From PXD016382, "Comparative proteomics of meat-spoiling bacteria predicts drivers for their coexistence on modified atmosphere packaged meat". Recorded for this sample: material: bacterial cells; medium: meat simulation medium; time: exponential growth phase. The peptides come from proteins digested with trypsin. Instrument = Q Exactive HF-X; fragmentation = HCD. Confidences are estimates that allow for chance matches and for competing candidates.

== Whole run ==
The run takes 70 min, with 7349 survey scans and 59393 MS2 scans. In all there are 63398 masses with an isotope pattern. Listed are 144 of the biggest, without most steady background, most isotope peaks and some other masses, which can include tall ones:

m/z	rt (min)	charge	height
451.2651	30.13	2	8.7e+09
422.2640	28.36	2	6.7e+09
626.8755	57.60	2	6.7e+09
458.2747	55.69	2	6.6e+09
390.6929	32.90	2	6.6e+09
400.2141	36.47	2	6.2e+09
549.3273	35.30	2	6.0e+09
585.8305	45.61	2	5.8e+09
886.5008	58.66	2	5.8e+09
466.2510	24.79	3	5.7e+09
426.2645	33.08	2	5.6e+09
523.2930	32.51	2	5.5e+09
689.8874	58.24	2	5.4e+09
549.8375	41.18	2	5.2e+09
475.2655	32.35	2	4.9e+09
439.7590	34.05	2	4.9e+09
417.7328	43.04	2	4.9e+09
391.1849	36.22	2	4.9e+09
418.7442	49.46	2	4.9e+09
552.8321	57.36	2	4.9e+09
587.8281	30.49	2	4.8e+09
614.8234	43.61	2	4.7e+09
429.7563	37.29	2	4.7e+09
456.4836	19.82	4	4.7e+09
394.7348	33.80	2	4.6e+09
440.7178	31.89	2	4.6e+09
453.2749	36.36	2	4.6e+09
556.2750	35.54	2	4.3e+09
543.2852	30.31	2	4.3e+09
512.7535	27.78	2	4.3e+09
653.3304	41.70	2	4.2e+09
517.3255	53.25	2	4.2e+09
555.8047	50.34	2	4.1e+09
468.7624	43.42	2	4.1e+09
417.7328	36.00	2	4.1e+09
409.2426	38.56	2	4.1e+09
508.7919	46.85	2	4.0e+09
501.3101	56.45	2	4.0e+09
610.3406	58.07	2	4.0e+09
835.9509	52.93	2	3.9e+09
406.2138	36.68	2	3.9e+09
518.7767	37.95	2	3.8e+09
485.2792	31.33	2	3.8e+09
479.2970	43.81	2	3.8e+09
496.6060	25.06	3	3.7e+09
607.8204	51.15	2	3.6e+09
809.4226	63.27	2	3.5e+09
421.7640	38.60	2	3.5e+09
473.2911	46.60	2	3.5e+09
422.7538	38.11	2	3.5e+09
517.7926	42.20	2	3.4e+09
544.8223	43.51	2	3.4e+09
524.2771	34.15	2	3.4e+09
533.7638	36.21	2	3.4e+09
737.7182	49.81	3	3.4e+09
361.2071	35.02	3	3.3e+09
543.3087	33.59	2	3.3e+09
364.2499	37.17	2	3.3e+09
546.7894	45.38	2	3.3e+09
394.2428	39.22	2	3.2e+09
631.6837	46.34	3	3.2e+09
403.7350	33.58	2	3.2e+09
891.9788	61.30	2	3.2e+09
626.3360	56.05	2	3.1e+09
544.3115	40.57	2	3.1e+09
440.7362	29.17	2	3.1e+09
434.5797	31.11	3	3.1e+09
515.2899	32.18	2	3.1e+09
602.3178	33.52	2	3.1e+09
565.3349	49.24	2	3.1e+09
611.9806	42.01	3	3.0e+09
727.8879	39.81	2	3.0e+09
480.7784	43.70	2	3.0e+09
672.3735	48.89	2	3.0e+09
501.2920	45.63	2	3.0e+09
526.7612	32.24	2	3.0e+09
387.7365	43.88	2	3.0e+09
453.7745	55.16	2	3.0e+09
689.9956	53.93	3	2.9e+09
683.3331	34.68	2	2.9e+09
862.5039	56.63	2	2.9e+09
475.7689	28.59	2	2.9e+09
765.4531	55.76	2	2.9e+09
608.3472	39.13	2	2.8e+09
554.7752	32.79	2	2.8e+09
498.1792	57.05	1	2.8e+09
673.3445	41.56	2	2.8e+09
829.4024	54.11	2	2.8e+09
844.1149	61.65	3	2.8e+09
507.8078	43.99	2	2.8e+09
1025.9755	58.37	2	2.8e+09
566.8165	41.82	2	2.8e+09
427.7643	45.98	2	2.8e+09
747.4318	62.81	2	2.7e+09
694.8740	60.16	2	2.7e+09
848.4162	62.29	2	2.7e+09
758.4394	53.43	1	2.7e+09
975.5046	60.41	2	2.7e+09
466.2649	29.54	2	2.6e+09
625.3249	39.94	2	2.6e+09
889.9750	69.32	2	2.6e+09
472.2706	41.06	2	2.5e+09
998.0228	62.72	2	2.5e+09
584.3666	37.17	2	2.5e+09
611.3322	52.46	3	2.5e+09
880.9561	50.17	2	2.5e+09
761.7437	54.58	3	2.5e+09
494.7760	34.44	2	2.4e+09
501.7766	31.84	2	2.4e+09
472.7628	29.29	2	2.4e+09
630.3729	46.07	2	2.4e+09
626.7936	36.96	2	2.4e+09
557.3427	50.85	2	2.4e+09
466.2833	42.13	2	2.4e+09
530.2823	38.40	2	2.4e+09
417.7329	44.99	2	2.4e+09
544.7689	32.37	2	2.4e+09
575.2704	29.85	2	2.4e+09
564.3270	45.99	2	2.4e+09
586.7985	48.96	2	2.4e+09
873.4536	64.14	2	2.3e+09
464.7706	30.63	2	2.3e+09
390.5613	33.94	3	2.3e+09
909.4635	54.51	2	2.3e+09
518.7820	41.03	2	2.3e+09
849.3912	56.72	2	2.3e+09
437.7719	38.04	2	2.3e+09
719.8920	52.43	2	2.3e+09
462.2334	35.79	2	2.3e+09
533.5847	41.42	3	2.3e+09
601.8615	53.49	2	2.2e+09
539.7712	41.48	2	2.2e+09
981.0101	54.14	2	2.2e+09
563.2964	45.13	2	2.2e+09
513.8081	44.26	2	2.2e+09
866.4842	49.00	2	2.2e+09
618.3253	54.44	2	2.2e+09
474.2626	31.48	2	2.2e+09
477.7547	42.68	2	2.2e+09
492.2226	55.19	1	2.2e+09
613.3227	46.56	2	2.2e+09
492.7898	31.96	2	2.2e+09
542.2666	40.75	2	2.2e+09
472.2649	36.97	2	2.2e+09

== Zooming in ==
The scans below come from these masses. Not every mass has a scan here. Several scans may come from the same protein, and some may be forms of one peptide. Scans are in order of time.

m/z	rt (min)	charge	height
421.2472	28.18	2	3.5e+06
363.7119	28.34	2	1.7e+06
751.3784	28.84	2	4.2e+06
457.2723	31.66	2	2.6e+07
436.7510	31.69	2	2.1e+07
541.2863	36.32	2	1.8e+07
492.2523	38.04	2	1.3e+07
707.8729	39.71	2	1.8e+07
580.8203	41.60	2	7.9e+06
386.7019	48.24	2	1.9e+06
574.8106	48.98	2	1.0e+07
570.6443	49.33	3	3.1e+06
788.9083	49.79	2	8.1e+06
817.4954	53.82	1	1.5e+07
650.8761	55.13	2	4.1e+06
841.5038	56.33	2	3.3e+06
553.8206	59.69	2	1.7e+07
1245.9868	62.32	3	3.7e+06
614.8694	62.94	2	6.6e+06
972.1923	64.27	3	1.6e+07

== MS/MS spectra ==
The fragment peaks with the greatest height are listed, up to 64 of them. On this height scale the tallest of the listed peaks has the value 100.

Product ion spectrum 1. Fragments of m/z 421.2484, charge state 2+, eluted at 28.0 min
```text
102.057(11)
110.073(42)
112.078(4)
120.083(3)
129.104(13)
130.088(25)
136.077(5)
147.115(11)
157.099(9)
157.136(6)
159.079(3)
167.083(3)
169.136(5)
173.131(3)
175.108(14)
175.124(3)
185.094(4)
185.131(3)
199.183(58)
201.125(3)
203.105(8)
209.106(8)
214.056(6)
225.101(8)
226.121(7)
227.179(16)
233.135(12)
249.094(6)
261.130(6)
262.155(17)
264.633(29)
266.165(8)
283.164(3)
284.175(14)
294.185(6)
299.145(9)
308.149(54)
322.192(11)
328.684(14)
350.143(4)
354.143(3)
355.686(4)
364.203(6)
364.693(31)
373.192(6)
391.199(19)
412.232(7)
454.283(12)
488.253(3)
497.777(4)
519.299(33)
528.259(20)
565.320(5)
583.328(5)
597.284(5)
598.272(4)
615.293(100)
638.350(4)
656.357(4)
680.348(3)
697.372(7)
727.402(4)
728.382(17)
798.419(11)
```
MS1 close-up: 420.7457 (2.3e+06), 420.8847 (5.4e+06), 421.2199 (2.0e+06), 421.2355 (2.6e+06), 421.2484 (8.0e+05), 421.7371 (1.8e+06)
Ions assigned: imm(H) (110.073) | imm(F) (120.083) | y1-H2O (129.104) | y1-NH3 (130.088) | y1 (147.115) | a2 (157.136) | b2 (185.131) | y2 (294.185) | b3 (322.192) | y5 2+ (328.684) | y6-NH3 2+ (355.686) | y6 2+ (364.203) | internal PQF (373.192) | p-NH3 2+ (412.232) | y4 (519.299) | y5 (656.357) | y6 (727.402)
Suggested sequence: IAHPQFK at M+1 (confidence 0.95)

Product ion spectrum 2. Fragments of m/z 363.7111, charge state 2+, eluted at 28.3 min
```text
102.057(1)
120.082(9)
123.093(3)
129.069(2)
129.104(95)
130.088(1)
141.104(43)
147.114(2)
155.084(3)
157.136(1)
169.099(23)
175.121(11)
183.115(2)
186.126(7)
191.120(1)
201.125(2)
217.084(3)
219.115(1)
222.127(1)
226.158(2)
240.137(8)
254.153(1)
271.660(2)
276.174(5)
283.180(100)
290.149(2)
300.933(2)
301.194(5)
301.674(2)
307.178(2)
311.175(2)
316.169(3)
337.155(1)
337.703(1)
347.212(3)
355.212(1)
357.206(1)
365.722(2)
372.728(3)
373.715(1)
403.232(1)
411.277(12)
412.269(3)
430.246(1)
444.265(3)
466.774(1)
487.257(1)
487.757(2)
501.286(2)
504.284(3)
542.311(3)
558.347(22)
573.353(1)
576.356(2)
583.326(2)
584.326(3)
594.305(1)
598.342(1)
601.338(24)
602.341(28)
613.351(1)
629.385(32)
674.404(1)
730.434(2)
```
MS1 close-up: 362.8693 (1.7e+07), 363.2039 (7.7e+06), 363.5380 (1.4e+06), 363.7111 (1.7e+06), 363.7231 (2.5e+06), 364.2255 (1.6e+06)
Ions assigned: none made
Suggested sequence: unassigned

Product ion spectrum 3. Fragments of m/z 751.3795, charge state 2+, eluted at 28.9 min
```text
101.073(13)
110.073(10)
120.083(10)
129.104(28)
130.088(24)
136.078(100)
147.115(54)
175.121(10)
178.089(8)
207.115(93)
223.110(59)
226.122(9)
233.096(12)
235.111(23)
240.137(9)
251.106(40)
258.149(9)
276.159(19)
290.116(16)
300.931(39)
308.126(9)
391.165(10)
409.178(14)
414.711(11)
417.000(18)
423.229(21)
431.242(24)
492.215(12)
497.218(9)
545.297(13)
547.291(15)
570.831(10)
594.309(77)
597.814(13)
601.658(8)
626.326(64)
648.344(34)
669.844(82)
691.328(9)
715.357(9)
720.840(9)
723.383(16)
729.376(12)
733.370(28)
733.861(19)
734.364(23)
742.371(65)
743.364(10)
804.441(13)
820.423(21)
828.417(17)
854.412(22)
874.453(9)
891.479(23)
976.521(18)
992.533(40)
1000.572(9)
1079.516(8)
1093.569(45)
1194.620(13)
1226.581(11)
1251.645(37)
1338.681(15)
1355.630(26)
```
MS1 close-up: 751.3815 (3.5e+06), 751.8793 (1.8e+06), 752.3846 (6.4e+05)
Ions assigned: imm(Q) (101.073) | imm(F) (120.083) | y1-H2O (129.104) | y1-NH3 (130.088) | imm(Y) (136.078) | y1 (147.115) | a2 (223.110) | internal PQ (226.122) | b2-H2O (233.096) | b2 (251.106) | y2-H2O (258.149) | y2 (276.159) | b3-H2O (290.116) | b3 (308.126) | b4-H2O (391.165) | b4 (409.178) | y3 (423.229) | b5-H2O (492.215) | y9 2+ (547.291) | y10 2+ (597.814) | y11 2+ (626.326) | y5 (648.344) | y12 2+ (669.844) | p-H2O 2+ (742.371) | y6 (804.441) | b8 (854.412) | y7-NH3 (874.453) | y7 (891.479) | y8 (992.533) | b10 (1079.516) | y9 (1093.569) | y10 (1194.620) | b11 (1226.581) | y11 (1251.645) | y12 (1338.681) | b12 (1355.630)
Suggested sequence: YSGTTTSRPQFEK (confidence 0.99)

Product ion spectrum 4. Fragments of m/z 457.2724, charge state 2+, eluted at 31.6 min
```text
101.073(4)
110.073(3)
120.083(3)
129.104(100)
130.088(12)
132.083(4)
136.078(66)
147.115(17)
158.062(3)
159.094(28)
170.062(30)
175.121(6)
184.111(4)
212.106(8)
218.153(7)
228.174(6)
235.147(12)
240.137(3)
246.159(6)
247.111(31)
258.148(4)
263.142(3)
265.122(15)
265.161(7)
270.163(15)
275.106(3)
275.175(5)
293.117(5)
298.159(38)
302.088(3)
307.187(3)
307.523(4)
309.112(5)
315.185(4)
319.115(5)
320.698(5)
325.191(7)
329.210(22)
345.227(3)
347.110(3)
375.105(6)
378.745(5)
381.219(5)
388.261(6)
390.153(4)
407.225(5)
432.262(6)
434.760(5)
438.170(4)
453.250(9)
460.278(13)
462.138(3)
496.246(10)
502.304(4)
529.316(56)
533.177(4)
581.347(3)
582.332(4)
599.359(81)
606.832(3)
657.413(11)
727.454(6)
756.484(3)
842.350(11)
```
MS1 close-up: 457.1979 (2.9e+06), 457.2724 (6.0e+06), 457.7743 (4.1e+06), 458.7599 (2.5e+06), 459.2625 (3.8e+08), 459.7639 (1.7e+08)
Ions assigned: none made
Suggested sequence: no reliable match

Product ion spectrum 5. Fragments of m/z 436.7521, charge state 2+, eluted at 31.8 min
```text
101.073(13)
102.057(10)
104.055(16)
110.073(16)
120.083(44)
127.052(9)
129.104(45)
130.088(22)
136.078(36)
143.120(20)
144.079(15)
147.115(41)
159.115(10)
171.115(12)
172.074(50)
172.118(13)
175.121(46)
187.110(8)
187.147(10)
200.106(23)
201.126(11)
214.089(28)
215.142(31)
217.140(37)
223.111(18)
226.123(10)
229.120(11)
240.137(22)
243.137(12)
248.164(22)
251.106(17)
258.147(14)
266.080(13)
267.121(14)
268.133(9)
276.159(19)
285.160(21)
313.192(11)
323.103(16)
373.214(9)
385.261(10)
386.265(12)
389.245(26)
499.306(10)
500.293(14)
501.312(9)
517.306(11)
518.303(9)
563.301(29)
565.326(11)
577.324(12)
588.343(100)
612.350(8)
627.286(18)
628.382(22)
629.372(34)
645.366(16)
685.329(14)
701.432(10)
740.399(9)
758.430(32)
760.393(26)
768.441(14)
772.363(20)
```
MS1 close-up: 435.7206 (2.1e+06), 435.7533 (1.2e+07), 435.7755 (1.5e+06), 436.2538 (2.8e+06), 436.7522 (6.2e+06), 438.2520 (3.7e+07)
Ions assigned: imm(Q) (101.073) | imm(E) (102.057) | y1-H2O (129.104) | y1-NH3 (130.088) | a2 (144.079) | y1 (147.115) | b2 (172.074) | y2-H2O (258.147) | b3-NH3 (268.133) | y2 (276.159) | b3 (285.160) | internal IAQ (313.192) | y3 (389.245) | y4 (517.306) | y5 (588.343) | y6 (701.432)
Suggested sequence: NGIAQIEK (confidence 0.99)

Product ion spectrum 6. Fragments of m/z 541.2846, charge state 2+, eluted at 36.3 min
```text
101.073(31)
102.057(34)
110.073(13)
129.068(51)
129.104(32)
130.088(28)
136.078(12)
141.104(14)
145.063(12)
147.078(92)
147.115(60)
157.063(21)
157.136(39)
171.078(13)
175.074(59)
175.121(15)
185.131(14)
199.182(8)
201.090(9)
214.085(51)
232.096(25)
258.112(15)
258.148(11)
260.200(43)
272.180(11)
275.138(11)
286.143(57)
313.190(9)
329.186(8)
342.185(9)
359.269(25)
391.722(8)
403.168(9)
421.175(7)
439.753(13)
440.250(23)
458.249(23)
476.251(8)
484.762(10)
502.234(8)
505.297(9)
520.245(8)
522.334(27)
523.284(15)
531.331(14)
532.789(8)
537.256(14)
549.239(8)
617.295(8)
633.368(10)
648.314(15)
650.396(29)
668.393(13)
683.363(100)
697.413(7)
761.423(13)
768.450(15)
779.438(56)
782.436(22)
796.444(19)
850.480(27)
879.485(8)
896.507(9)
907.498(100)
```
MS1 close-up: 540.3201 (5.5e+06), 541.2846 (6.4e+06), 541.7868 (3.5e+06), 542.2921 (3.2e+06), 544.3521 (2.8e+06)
Ions assigned: imm(Q) (101.073) | imm(E) (102.057) | internal GA (129.068) | y1-H2O (129.104) | y1-NH3 (130.088) | imm(Y) (136.078) | internal SG (145.063) | a2 (147.078) | y1 (147.115) | b2-H2O (157.063) | b2 (175.074) | internal AE (201.090) | b3-H2O (214.085) | b3 (232.096) | internal EQ (258.112) | y2 (260.200) | y3 (359.269) | internal EQY-H2O (403.168) | internal EQY (421.175) | internal EQYV (520.245) | y4 (522.334) | y5-NH3 (633.368) | y5 (650.396) | y6-H2O (761.423) | y6 (779.438) | y7 (850.480) | y8 (907.498)
Suggested sequence: SSGAEQYVLK (confidence 0.99)

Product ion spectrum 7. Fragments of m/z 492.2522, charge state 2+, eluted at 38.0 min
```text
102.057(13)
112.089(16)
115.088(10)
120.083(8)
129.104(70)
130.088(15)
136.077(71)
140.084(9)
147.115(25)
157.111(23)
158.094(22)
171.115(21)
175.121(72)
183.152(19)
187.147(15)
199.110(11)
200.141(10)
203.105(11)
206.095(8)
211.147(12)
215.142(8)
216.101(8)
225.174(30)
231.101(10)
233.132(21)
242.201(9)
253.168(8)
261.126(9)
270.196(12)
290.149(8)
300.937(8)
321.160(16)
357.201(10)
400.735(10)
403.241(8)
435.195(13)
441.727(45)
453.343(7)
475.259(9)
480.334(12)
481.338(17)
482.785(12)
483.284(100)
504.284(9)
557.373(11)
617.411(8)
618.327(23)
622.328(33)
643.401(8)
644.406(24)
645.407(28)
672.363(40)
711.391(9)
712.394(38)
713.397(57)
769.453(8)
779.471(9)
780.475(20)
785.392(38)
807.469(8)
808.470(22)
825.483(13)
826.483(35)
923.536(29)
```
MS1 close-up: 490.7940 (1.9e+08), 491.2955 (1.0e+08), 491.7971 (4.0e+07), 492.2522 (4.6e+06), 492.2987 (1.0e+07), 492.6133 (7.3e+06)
Ions assigned: imm(F) (120.083) | y1-H2O (129.104) | y1-NH3 (130.088) | imm(Y) (136.077) | y1 (147.115) | a2 (171.115) | b2 (199.110) | y7 2+ (441.727) | y4 (475.259) | y5 (622.328) | y6 (785.392)
Suggested sequence: TPYFDNVK (confidence 0.99)

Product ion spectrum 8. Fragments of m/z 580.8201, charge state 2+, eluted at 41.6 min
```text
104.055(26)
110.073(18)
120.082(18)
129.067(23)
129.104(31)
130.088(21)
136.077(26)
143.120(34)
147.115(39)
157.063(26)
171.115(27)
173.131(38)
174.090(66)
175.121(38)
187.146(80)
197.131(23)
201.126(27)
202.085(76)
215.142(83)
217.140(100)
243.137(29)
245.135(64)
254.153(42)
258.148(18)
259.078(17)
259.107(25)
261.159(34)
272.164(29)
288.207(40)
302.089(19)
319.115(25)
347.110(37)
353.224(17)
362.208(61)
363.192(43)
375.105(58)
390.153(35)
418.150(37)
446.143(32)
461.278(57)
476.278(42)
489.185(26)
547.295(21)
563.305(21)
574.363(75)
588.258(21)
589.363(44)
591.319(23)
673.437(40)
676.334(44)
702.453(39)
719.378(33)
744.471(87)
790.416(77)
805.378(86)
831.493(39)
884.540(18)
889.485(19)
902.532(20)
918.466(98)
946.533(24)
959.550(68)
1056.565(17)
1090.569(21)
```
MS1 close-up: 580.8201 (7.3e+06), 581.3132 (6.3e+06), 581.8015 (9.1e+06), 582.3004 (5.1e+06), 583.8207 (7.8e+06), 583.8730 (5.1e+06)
Ions assigned: y1-H2O (129.104) | y1-NH3 (130.088) | y1 (147.115) | a2 (174.090) | b2 (202.085) | y2-H2O (258.148) | b3 (259.107) | y3 (363.192) | y4 (476.278) | y5 (589.363) | y6 (702.453) | y7 (831.493) | y8 (902.532) | y9 (959.550)
Suggested sequence: NSGAEIILSEK (confidence 0.99)

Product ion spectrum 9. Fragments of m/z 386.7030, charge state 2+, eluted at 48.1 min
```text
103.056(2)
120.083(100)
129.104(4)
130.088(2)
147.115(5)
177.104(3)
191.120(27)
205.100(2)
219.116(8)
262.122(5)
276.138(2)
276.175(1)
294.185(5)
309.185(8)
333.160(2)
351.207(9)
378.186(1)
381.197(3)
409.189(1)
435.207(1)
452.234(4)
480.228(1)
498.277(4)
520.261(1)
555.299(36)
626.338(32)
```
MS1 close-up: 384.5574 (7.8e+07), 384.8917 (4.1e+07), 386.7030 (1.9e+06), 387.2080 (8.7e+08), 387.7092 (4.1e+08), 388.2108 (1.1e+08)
Ions assigned: none made
Suggested sequence: no reliable match

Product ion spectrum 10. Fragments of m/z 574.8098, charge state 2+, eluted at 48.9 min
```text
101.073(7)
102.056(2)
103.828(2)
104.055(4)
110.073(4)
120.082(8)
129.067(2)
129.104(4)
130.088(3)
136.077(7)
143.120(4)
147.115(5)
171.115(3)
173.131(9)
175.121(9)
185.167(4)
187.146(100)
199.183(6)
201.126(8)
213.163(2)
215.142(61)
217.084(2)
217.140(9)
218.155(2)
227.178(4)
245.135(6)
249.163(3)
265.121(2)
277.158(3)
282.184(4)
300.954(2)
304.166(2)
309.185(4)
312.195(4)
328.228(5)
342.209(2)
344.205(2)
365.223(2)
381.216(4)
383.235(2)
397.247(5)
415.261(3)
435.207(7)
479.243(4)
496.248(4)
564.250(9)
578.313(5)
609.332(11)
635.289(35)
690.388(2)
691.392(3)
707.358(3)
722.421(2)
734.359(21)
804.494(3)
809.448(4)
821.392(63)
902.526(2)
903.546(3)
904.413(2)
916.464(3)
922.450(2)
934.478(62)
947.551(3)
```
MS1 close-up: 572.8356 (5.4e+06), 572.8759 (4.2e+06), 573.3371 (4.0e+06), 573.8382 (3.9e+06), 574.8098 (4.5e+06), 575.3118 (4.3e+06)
Ions assigned: imm(E) (102.056) | imm(M) (104.055) | internal VA-CO (143.120) | internal VA (171.115) | internal LS-CO (173.131) | y1 (175.121) | a2 (187.146) | internal LL-CO (199.183) | internal LS (201.126) | b2 (215.142) | internal LL (227.178) | y2 (304.166) | b3 (328.228) | b4-H2O (397.247) | b4 (415.261) | y3 (435.207) | y4 (564.250) | y5 (635.289) | y6 (734.359) | y7 (821.392) | y8-H2O (916.464) | y8 (934.478)
Suggested sequence: TLLSVAEMER (confidence 0.99)

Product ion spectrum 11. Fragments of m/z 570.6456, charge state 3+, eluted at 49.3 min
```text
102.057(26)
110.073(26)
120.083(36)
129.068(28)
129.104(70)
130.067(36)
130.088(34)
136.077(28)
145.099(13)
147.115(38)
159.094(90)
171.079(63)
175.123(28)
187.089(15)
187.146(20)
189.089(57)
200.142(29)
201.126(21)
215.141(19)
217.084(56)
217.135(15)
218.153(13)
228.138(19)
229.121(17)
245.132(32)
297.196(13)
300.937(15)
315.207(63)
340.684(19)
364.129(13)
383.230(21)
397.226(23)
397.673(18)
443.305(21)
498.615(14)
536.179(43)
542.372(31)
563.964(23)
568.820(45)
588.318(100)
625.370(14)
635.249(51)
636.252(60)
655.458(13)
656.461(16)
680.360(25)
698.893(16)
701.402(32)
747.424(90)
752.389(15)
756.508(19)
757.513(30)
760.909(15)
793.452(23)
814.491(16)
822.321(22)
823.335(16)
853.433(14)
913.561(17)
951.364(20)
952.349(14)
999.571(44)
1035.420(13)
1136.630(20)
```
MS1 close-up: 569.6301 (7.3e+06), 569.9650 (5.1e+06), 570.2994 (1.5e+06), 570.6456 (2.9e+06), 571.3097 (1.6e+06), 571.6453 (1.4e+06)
Ions assigned: imm(E) (102.057) | imm(H) (110.073) | imm(F) (120.083) | y1 (175.123) | a2 (189.089) | b2 (217.084) | y13 3+ (498.615) | y10 2+ (568.820) | y5 (588.318) | internal PFIHGQ (680.360) | y12 2+ (698.893) | y6 (701.402) | y13 2+ (747.424) | y7 (814.491) | y9 (999.571) | y10 (1136.630)
Suggested sequence: TDPFIHGQLIGNIER (confidence 0.99)

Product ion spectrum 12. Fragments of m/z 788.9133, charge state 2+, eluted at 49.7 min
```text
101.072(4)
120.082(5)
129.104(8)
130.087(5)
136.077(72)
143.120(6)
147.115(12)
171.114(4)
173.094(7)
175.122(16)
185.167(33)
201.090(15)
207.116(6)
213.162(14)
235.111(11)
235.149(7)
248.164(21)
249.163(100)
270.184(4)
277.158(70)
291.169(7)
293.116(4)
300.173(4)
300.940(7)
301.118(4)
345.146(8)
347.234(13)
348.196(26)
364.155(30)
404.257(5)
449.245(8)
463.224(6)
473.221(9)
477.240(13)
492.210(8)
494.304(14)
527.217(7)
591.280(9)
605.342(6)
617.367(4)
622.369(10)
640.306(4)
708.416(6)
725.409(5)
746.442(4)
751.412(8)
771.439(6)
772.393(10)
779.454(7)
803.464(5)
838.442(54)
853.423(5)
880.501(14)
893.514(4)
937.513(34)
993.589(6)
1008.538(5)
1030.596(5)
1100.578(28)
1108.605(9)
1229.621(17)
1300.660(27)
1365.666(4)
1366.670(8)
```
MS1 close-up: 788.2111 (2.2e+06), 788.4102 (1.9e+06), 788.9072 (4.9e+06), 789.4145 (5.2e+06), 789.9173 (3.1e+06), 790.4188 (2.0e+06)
Ions assigned: imm(Q) (101.072) | imm(F) (120.082) | y1-H2O (129.104) | y1-NH3 (130.087) | imm(Y) (136.077) | y1 (147.115) | internal AE-CO (173.094) | internal AE (201.090) | internal YA-CO (207.116) | internal YA (235.111) | y2 (248.164) | a2 (249.163) | b2 (277.158) | internal EY (293.116) | internal SEQ (345.146) | y3 (347.234) | b3 (348.196) | internal YAE (364.155) | a4 (449.245) | internal AEYV (463.224) | b4 (477.240) | y4 (494.304) | internal YAEY (527.217) | y5-NH3 (605.342) | y5 (622.369) | b5 (640.306) | y6 (751.412) | y7 (838.442) | y8 (937.513) | y9 (1100.578) | y10 (1229.621) | y11 (1300.660)
Suggested sequence: LYAEYVSEQFVTK (confidence 0.90)

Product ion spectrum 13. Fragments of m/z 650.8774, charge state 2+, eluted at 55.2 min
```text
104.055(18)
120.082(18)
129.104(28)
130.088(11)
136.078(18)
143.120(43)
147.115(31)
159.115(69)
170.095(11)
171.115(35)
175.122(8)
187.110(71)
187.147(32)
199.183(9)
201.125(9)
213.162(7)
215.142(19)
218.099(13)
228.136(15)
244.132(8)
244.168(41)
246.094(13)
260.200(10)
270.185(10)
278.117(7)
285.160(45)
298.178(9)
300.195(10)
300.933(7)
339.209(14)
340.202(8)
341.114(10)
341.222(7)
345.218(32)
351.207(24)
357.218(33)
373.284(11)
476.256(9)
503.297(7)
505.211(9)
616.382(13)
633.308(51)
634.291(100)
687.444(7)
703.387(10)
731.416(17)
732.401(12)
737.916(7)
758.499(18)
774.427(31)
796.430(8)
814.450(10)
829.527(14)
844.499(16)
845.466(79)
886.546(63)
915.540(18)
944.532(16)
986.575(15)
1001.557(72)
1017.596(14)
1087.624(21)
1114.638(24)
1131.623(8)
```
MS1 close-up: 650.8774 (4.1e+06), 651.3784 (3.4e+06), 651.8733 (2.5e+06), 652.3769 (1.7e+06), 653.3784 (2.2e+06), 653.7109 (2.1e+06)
Ions assigned: imm(M) (104.055) | y1-H2O (129.104) | y1-NH3 (130.088) | y1 (147.115) | a2 (159.115) | b2 (187.110) | internal GVA (228.136) | y2 (244.168) | internal VIG (270.185) | b3 (300.195) | b4-H2O (339.209) | internal IGVA (341.222) | y3 (345.218) | b4 (357.218) | y4 (476.256) | y6 (703.387) | y7 (774.427) | y8 (845.466) | y9 (944.532) | y10 (1001.557) | y11 (1114.638)
Suggested sequence: SVIGVAANLMTPK (confidence 0.99)

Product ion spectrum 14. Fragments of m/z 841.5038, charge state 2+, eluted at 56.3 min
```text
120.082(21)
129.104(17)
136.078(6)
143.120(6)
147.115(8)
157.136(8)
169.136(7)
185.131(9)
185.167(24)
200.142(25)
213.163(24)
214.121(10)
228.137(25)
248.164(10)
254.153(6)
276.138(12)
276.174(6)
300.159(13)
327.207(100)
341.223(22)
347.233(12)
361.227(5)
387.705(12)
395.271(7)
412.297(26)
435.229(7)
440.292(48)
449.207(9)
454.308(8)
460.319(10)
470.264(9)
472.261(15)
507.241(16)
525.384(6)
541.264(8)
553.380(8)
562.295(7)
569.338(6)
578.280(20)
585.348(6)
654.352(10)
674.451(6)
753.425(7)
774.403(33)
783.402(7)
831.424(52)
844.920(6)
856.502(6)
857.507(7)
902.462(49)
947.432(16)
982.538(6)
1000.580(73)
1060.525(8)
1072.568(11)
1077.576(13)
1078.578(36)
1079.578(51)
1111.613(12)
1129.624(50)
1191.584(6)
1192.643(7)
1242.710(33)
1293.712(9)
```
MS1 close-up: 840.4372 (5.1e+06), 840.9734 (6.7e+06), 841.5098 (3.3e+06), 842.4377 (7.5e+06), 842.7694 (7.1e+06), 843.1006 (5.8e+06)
Ions assigned: y1-H2O (129.104) | y1 (147.115) | a2 (185.167) | b2 (213.163) | y2 (248.164) | b3 (327.207) | internal NLI (341.223) | y3 (347.233) | a4 (412.297) | b4 (440.292) | y4 (460.319) | internal NLIE (470.264) | a5 (525.384) | b5 (553.380) | internal PNDTLI (654.352) | y6 (674.451) | y9 (1000.580) | y10-H2O (1111.613) | y10 (1129.624) | y11 (1242.710)
Suggested sequence: LVNLIEPNDTLIVTK (confidence 0.99)

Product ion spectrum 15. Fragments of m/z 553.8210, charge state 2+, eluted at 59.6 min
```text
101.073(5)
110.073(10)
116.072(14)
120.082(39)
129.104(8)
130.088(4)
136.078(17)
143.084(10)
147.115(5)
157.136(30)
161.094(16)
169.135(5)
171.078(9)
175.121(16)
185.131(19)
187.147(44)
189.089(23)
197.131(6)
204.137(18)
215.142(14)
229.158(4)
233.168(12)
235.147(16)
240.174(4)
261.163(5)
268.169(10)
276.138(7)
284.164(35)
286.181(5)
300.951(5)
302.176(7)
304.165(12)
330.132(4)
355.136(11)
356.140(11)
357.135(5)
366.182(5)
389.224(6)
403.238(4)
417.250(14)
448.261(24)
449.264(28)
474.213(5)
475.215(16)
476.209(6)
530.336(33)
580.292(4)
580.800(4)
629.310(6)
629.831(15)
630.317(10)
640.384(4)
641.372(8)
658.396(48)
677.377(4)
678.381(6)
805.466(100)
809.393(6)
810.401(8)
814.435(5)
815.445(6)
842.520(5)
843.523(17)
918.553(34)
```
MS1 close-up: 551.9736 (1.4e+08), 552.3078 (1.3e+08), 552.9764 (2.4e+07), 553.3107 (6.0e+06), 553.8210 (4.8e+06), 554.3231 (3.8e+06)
Ions assigned: imm(Q) (101.073) | imm(F) (120.082) | a2 (161.094) | b2-H2O (171.078) | y1 (175.121) | internal TI-CO (187.147) | b2 (189.089) | internal TI-H2O (197.131) | internal TI (215.142) | internal IF-CO (233.168) | internal IF (261.163) | internal FQ (276.138) | b3-H2O (284.164) | b3 (302.176) | y2 (304.165) | internal IFQ (389.224) | y6 2+ (403.238) | y3 (417.250) | y4 (530.336) | y5-H2O (640.384) | y5-NH3 (641.372) | y5 (658.396) | y6 (805.466) | y7 (918.553)
Suggested sequence: STIFQLLER (confidence 0.99)

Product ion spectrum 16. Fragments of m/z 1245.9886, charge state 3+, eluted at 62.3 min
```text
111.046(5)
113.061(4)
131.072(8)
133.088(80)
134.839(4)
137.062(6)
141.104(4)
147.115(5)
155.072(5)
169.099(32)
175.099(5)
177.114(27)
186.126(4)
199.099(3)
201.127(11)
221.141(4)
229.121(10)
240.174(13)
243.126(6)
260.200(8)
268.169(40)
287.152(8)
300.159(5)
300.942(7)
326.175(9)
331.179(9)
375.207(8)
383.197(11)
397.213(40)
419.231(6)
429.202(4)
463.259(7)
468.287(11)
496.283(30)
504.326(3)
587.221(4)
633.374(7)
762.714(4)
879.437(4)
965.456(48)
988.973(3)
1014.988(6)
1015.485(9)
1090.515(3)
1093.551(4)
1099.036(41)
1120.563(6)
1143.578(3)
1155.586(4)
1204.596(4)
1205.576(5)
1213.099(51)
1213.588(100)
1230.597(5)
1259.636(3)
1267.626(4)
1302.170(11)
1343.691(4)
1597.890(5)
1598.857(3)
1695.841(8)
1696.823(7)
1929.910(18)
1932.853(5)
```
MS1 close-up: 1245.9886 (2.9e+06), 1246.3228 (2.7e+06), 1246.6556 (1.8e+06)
Ions assigned: none made
Suggested sequence: unknown

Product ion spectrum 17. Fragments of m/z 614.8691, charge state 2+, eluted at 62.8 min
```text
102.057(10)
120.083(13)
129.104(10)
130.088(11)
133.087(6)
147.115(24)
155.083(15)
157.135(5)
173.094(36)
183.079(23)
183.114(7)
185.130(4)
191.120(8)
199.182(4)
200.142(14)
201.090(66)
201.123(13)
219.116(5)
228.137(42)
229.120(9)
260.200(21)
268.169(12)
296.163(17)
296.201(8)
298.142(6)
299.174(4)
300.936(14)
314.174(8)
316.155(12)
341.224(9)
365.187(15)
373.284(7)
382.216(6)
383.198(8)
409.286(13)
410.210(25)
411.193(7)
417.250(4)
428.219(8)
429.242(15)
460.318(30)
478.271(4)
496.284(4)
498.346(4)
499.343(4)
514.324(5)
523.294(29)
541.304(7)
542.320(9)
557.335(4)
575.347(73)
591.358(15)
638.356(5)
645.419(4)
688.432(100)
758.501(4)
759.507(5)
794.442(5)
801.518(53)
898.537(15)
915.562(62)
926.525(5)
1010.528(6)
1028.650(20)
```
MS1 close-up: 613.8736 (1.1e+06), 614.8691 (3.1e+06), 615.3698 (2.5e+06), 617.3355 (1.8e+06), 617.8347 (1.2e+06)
Ions assigned: a1 (102.057) | y1-H2O (129.104) | y1-NH3 (130.088) | y1 (147.115) | internal AL-CO (157.135) | a2 (173.094) | b2-H2O (183.079) | internal AL (185.130) | internal LN-CO (200.142) | b2 (201.090) | internal LN (228.137) | internal ID (229.120) | y2 (260.200) | b3-H2O (296.163) | internal IDS-H2O (298.142) | internal ALN (299.174) | b3 (314.174) | internal IDS (316.155) | internal LNL (341.224) | y3 (373.284) | b4-H2O (410.210) | b4-NH3 (411.193) | b4 (428.219) | internal LIDS (429.242) | y4 (460.318) | b5-H2O (523.294) | b5 (541.304) | y5-H2O (557.335) | y5 (575.347) | y6 (688.432) | y7 (801.518) | y8-NH3 (898.537) | y8 (915.562) | y9 (1028.650)
Suggested sequence: EALNLIDSLLK (confidence 0.99)

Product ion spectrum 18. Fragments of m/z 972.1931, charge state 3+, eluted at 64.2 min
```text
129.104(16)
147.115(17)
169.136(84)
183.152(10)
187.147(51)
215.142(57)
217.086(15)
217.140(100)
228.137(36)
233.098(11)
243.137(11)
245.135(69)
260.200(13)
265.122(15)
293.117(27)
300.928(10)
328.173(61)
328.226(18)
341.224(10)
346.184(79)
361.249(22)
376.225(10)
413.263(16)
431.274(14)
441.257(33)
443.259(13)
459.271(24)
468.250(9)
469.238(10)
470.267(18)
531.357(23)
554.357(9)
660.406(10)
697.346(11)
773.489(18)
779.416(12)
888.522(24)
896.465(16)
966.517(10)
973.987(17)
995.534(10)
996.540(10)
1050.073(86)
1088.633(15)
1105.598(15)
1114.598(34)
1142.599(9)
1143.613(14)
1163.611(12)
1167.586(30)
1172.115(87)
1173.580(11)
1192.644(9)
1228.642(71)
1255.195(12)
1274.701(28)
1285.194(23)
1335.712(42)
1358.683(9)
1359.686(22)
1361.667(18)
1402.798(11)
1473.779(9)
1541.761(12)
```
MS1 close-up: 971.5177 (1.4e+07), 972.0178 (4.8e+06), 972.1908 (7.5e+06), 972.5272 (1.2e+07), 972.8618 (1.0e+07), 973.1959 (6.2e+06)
Ions assigned: y1-H2O (129.104) | y1 (147.115) | internal TL-CO (187.147) | internal TL (215.142) | a2 (217.140) | internal MT (233.098) | internal IE (243.137) | b2 (245.135) | y2 (260.200) | b3-H2O (328.173) | internal TLL (328.226) | b3 (346.184) | y3 (361.249) | a4 (431.274) | b4-H2O (441.257) | internal TLLD (443.259) | b4 (459.271) | internal EPIE (469.238) | y5 (531.357) | y6 (660.406) | internal PIEELD (697.346) | y7 (773.489) | y8 (888.522) | p-NH3 3+ (966.517) | y19 2+ (1050.073) | y10 (1088.633) | y20-H2O 2+ (1105.598) | y20 2+ (1114.598) | y21 2+ (1172.115) | y22 2+ (1228.642) | y12 (1274.701) | y23 2+ (1285.194) | y24 2+ (1335.712) | y13 (1402.798)
Suggested sequence: LMTLLDEPIEELDKGETVDIEGLTLK (confidence 0.99)

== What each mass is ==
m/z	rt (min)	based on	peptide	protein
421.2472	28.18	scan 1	IAHPQFK at M+1	Multidrug resistance ABC transporter ATP-binding and permease protein (A0A9Q3XT54)
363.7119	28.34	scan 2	unknown	-
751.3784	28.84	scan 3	YSGTTTSRPQFEK	Site-specific recombinase, DNA invertase Pin related protein (A0ABM9V8D5)
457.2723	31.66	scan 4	unknown	-
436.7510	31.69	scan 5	NGIAQIEK	Multidrug resistance ABC transporter ATP-binding and permease protein (A0A9Q3XT54)
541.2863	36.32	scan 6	SSGAEQYVLK	Multidrug resistance ABC transporter ATP-binding and permease protein (A0A9Q3XT54)
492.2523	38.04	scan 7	TPYFDNVK	Multidrug resistance ABC transporter ATP-binding and permease protein (A0A9Q3XT54)
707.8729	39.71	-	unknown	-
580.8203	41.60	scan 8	NSGAEIILSEK	Site-specific recombinase, DNA invertase Pin related protein (A0ABM9V8D5)
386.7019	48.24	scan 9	unknown	-
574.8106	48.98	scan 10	TLLSVAEMER	Site-specific recombinase, DNA invertase Pin related protein (A0ABM9V8D5)
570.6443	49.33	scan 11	TDPFIHGQLIGNIER	Uncharacterized protein (A0A9Q3XTR7)
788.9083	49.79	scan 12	LYAEYVSEQFVTK	Multidrug resistance ABC transporter ATP-binding and permease protein (A0A9Q3XT54)
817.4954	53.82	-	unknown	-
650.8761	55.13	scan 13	SVIGVAANLMTPK	a variant or close relative of Multidrug resistance ABC transporter ATP-binding and permease protein (A0A9Q3XT54)
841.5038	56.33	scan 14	LVNLIEPNDTLIVTK	Site-specific recombinase, DNA invertase Pin related protein (A0ABM9V8D5)
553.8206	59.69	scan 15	STIFQLLER	Multidrug resistance ABC transporter ATP-binding and permease protein (A0A9Q3XT54)
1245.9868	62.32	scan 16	unknown	-
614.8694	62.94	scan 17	EALNLIDSLLK	a variant or close relative of Site-specific recombinase, DNA invertase Pin related protein (A0ABM9V8D5)
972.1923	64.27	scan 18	LMTLLDEPIEELDKGETVDIEGLTLK	Multidrug resistance ABC transporter ATP-binding and permease protein (A0A9Q3XT54)

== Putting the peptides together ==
- Scans 1, 5, 6, 7, 12, 13, 15 and 18: 8 peptides of Multidrug resistance ABC transporter ATP-binding and permease protein (KIJ12_05380, A0A9Q3XT54) or of its close relatives.
- Scans 3, 8, 10, 14 and 17: 5 peptides of Site-specific recombinase, DNA invertase Pin related protein (C122C_0742, A0ABM9V8D5) or of its close relatives.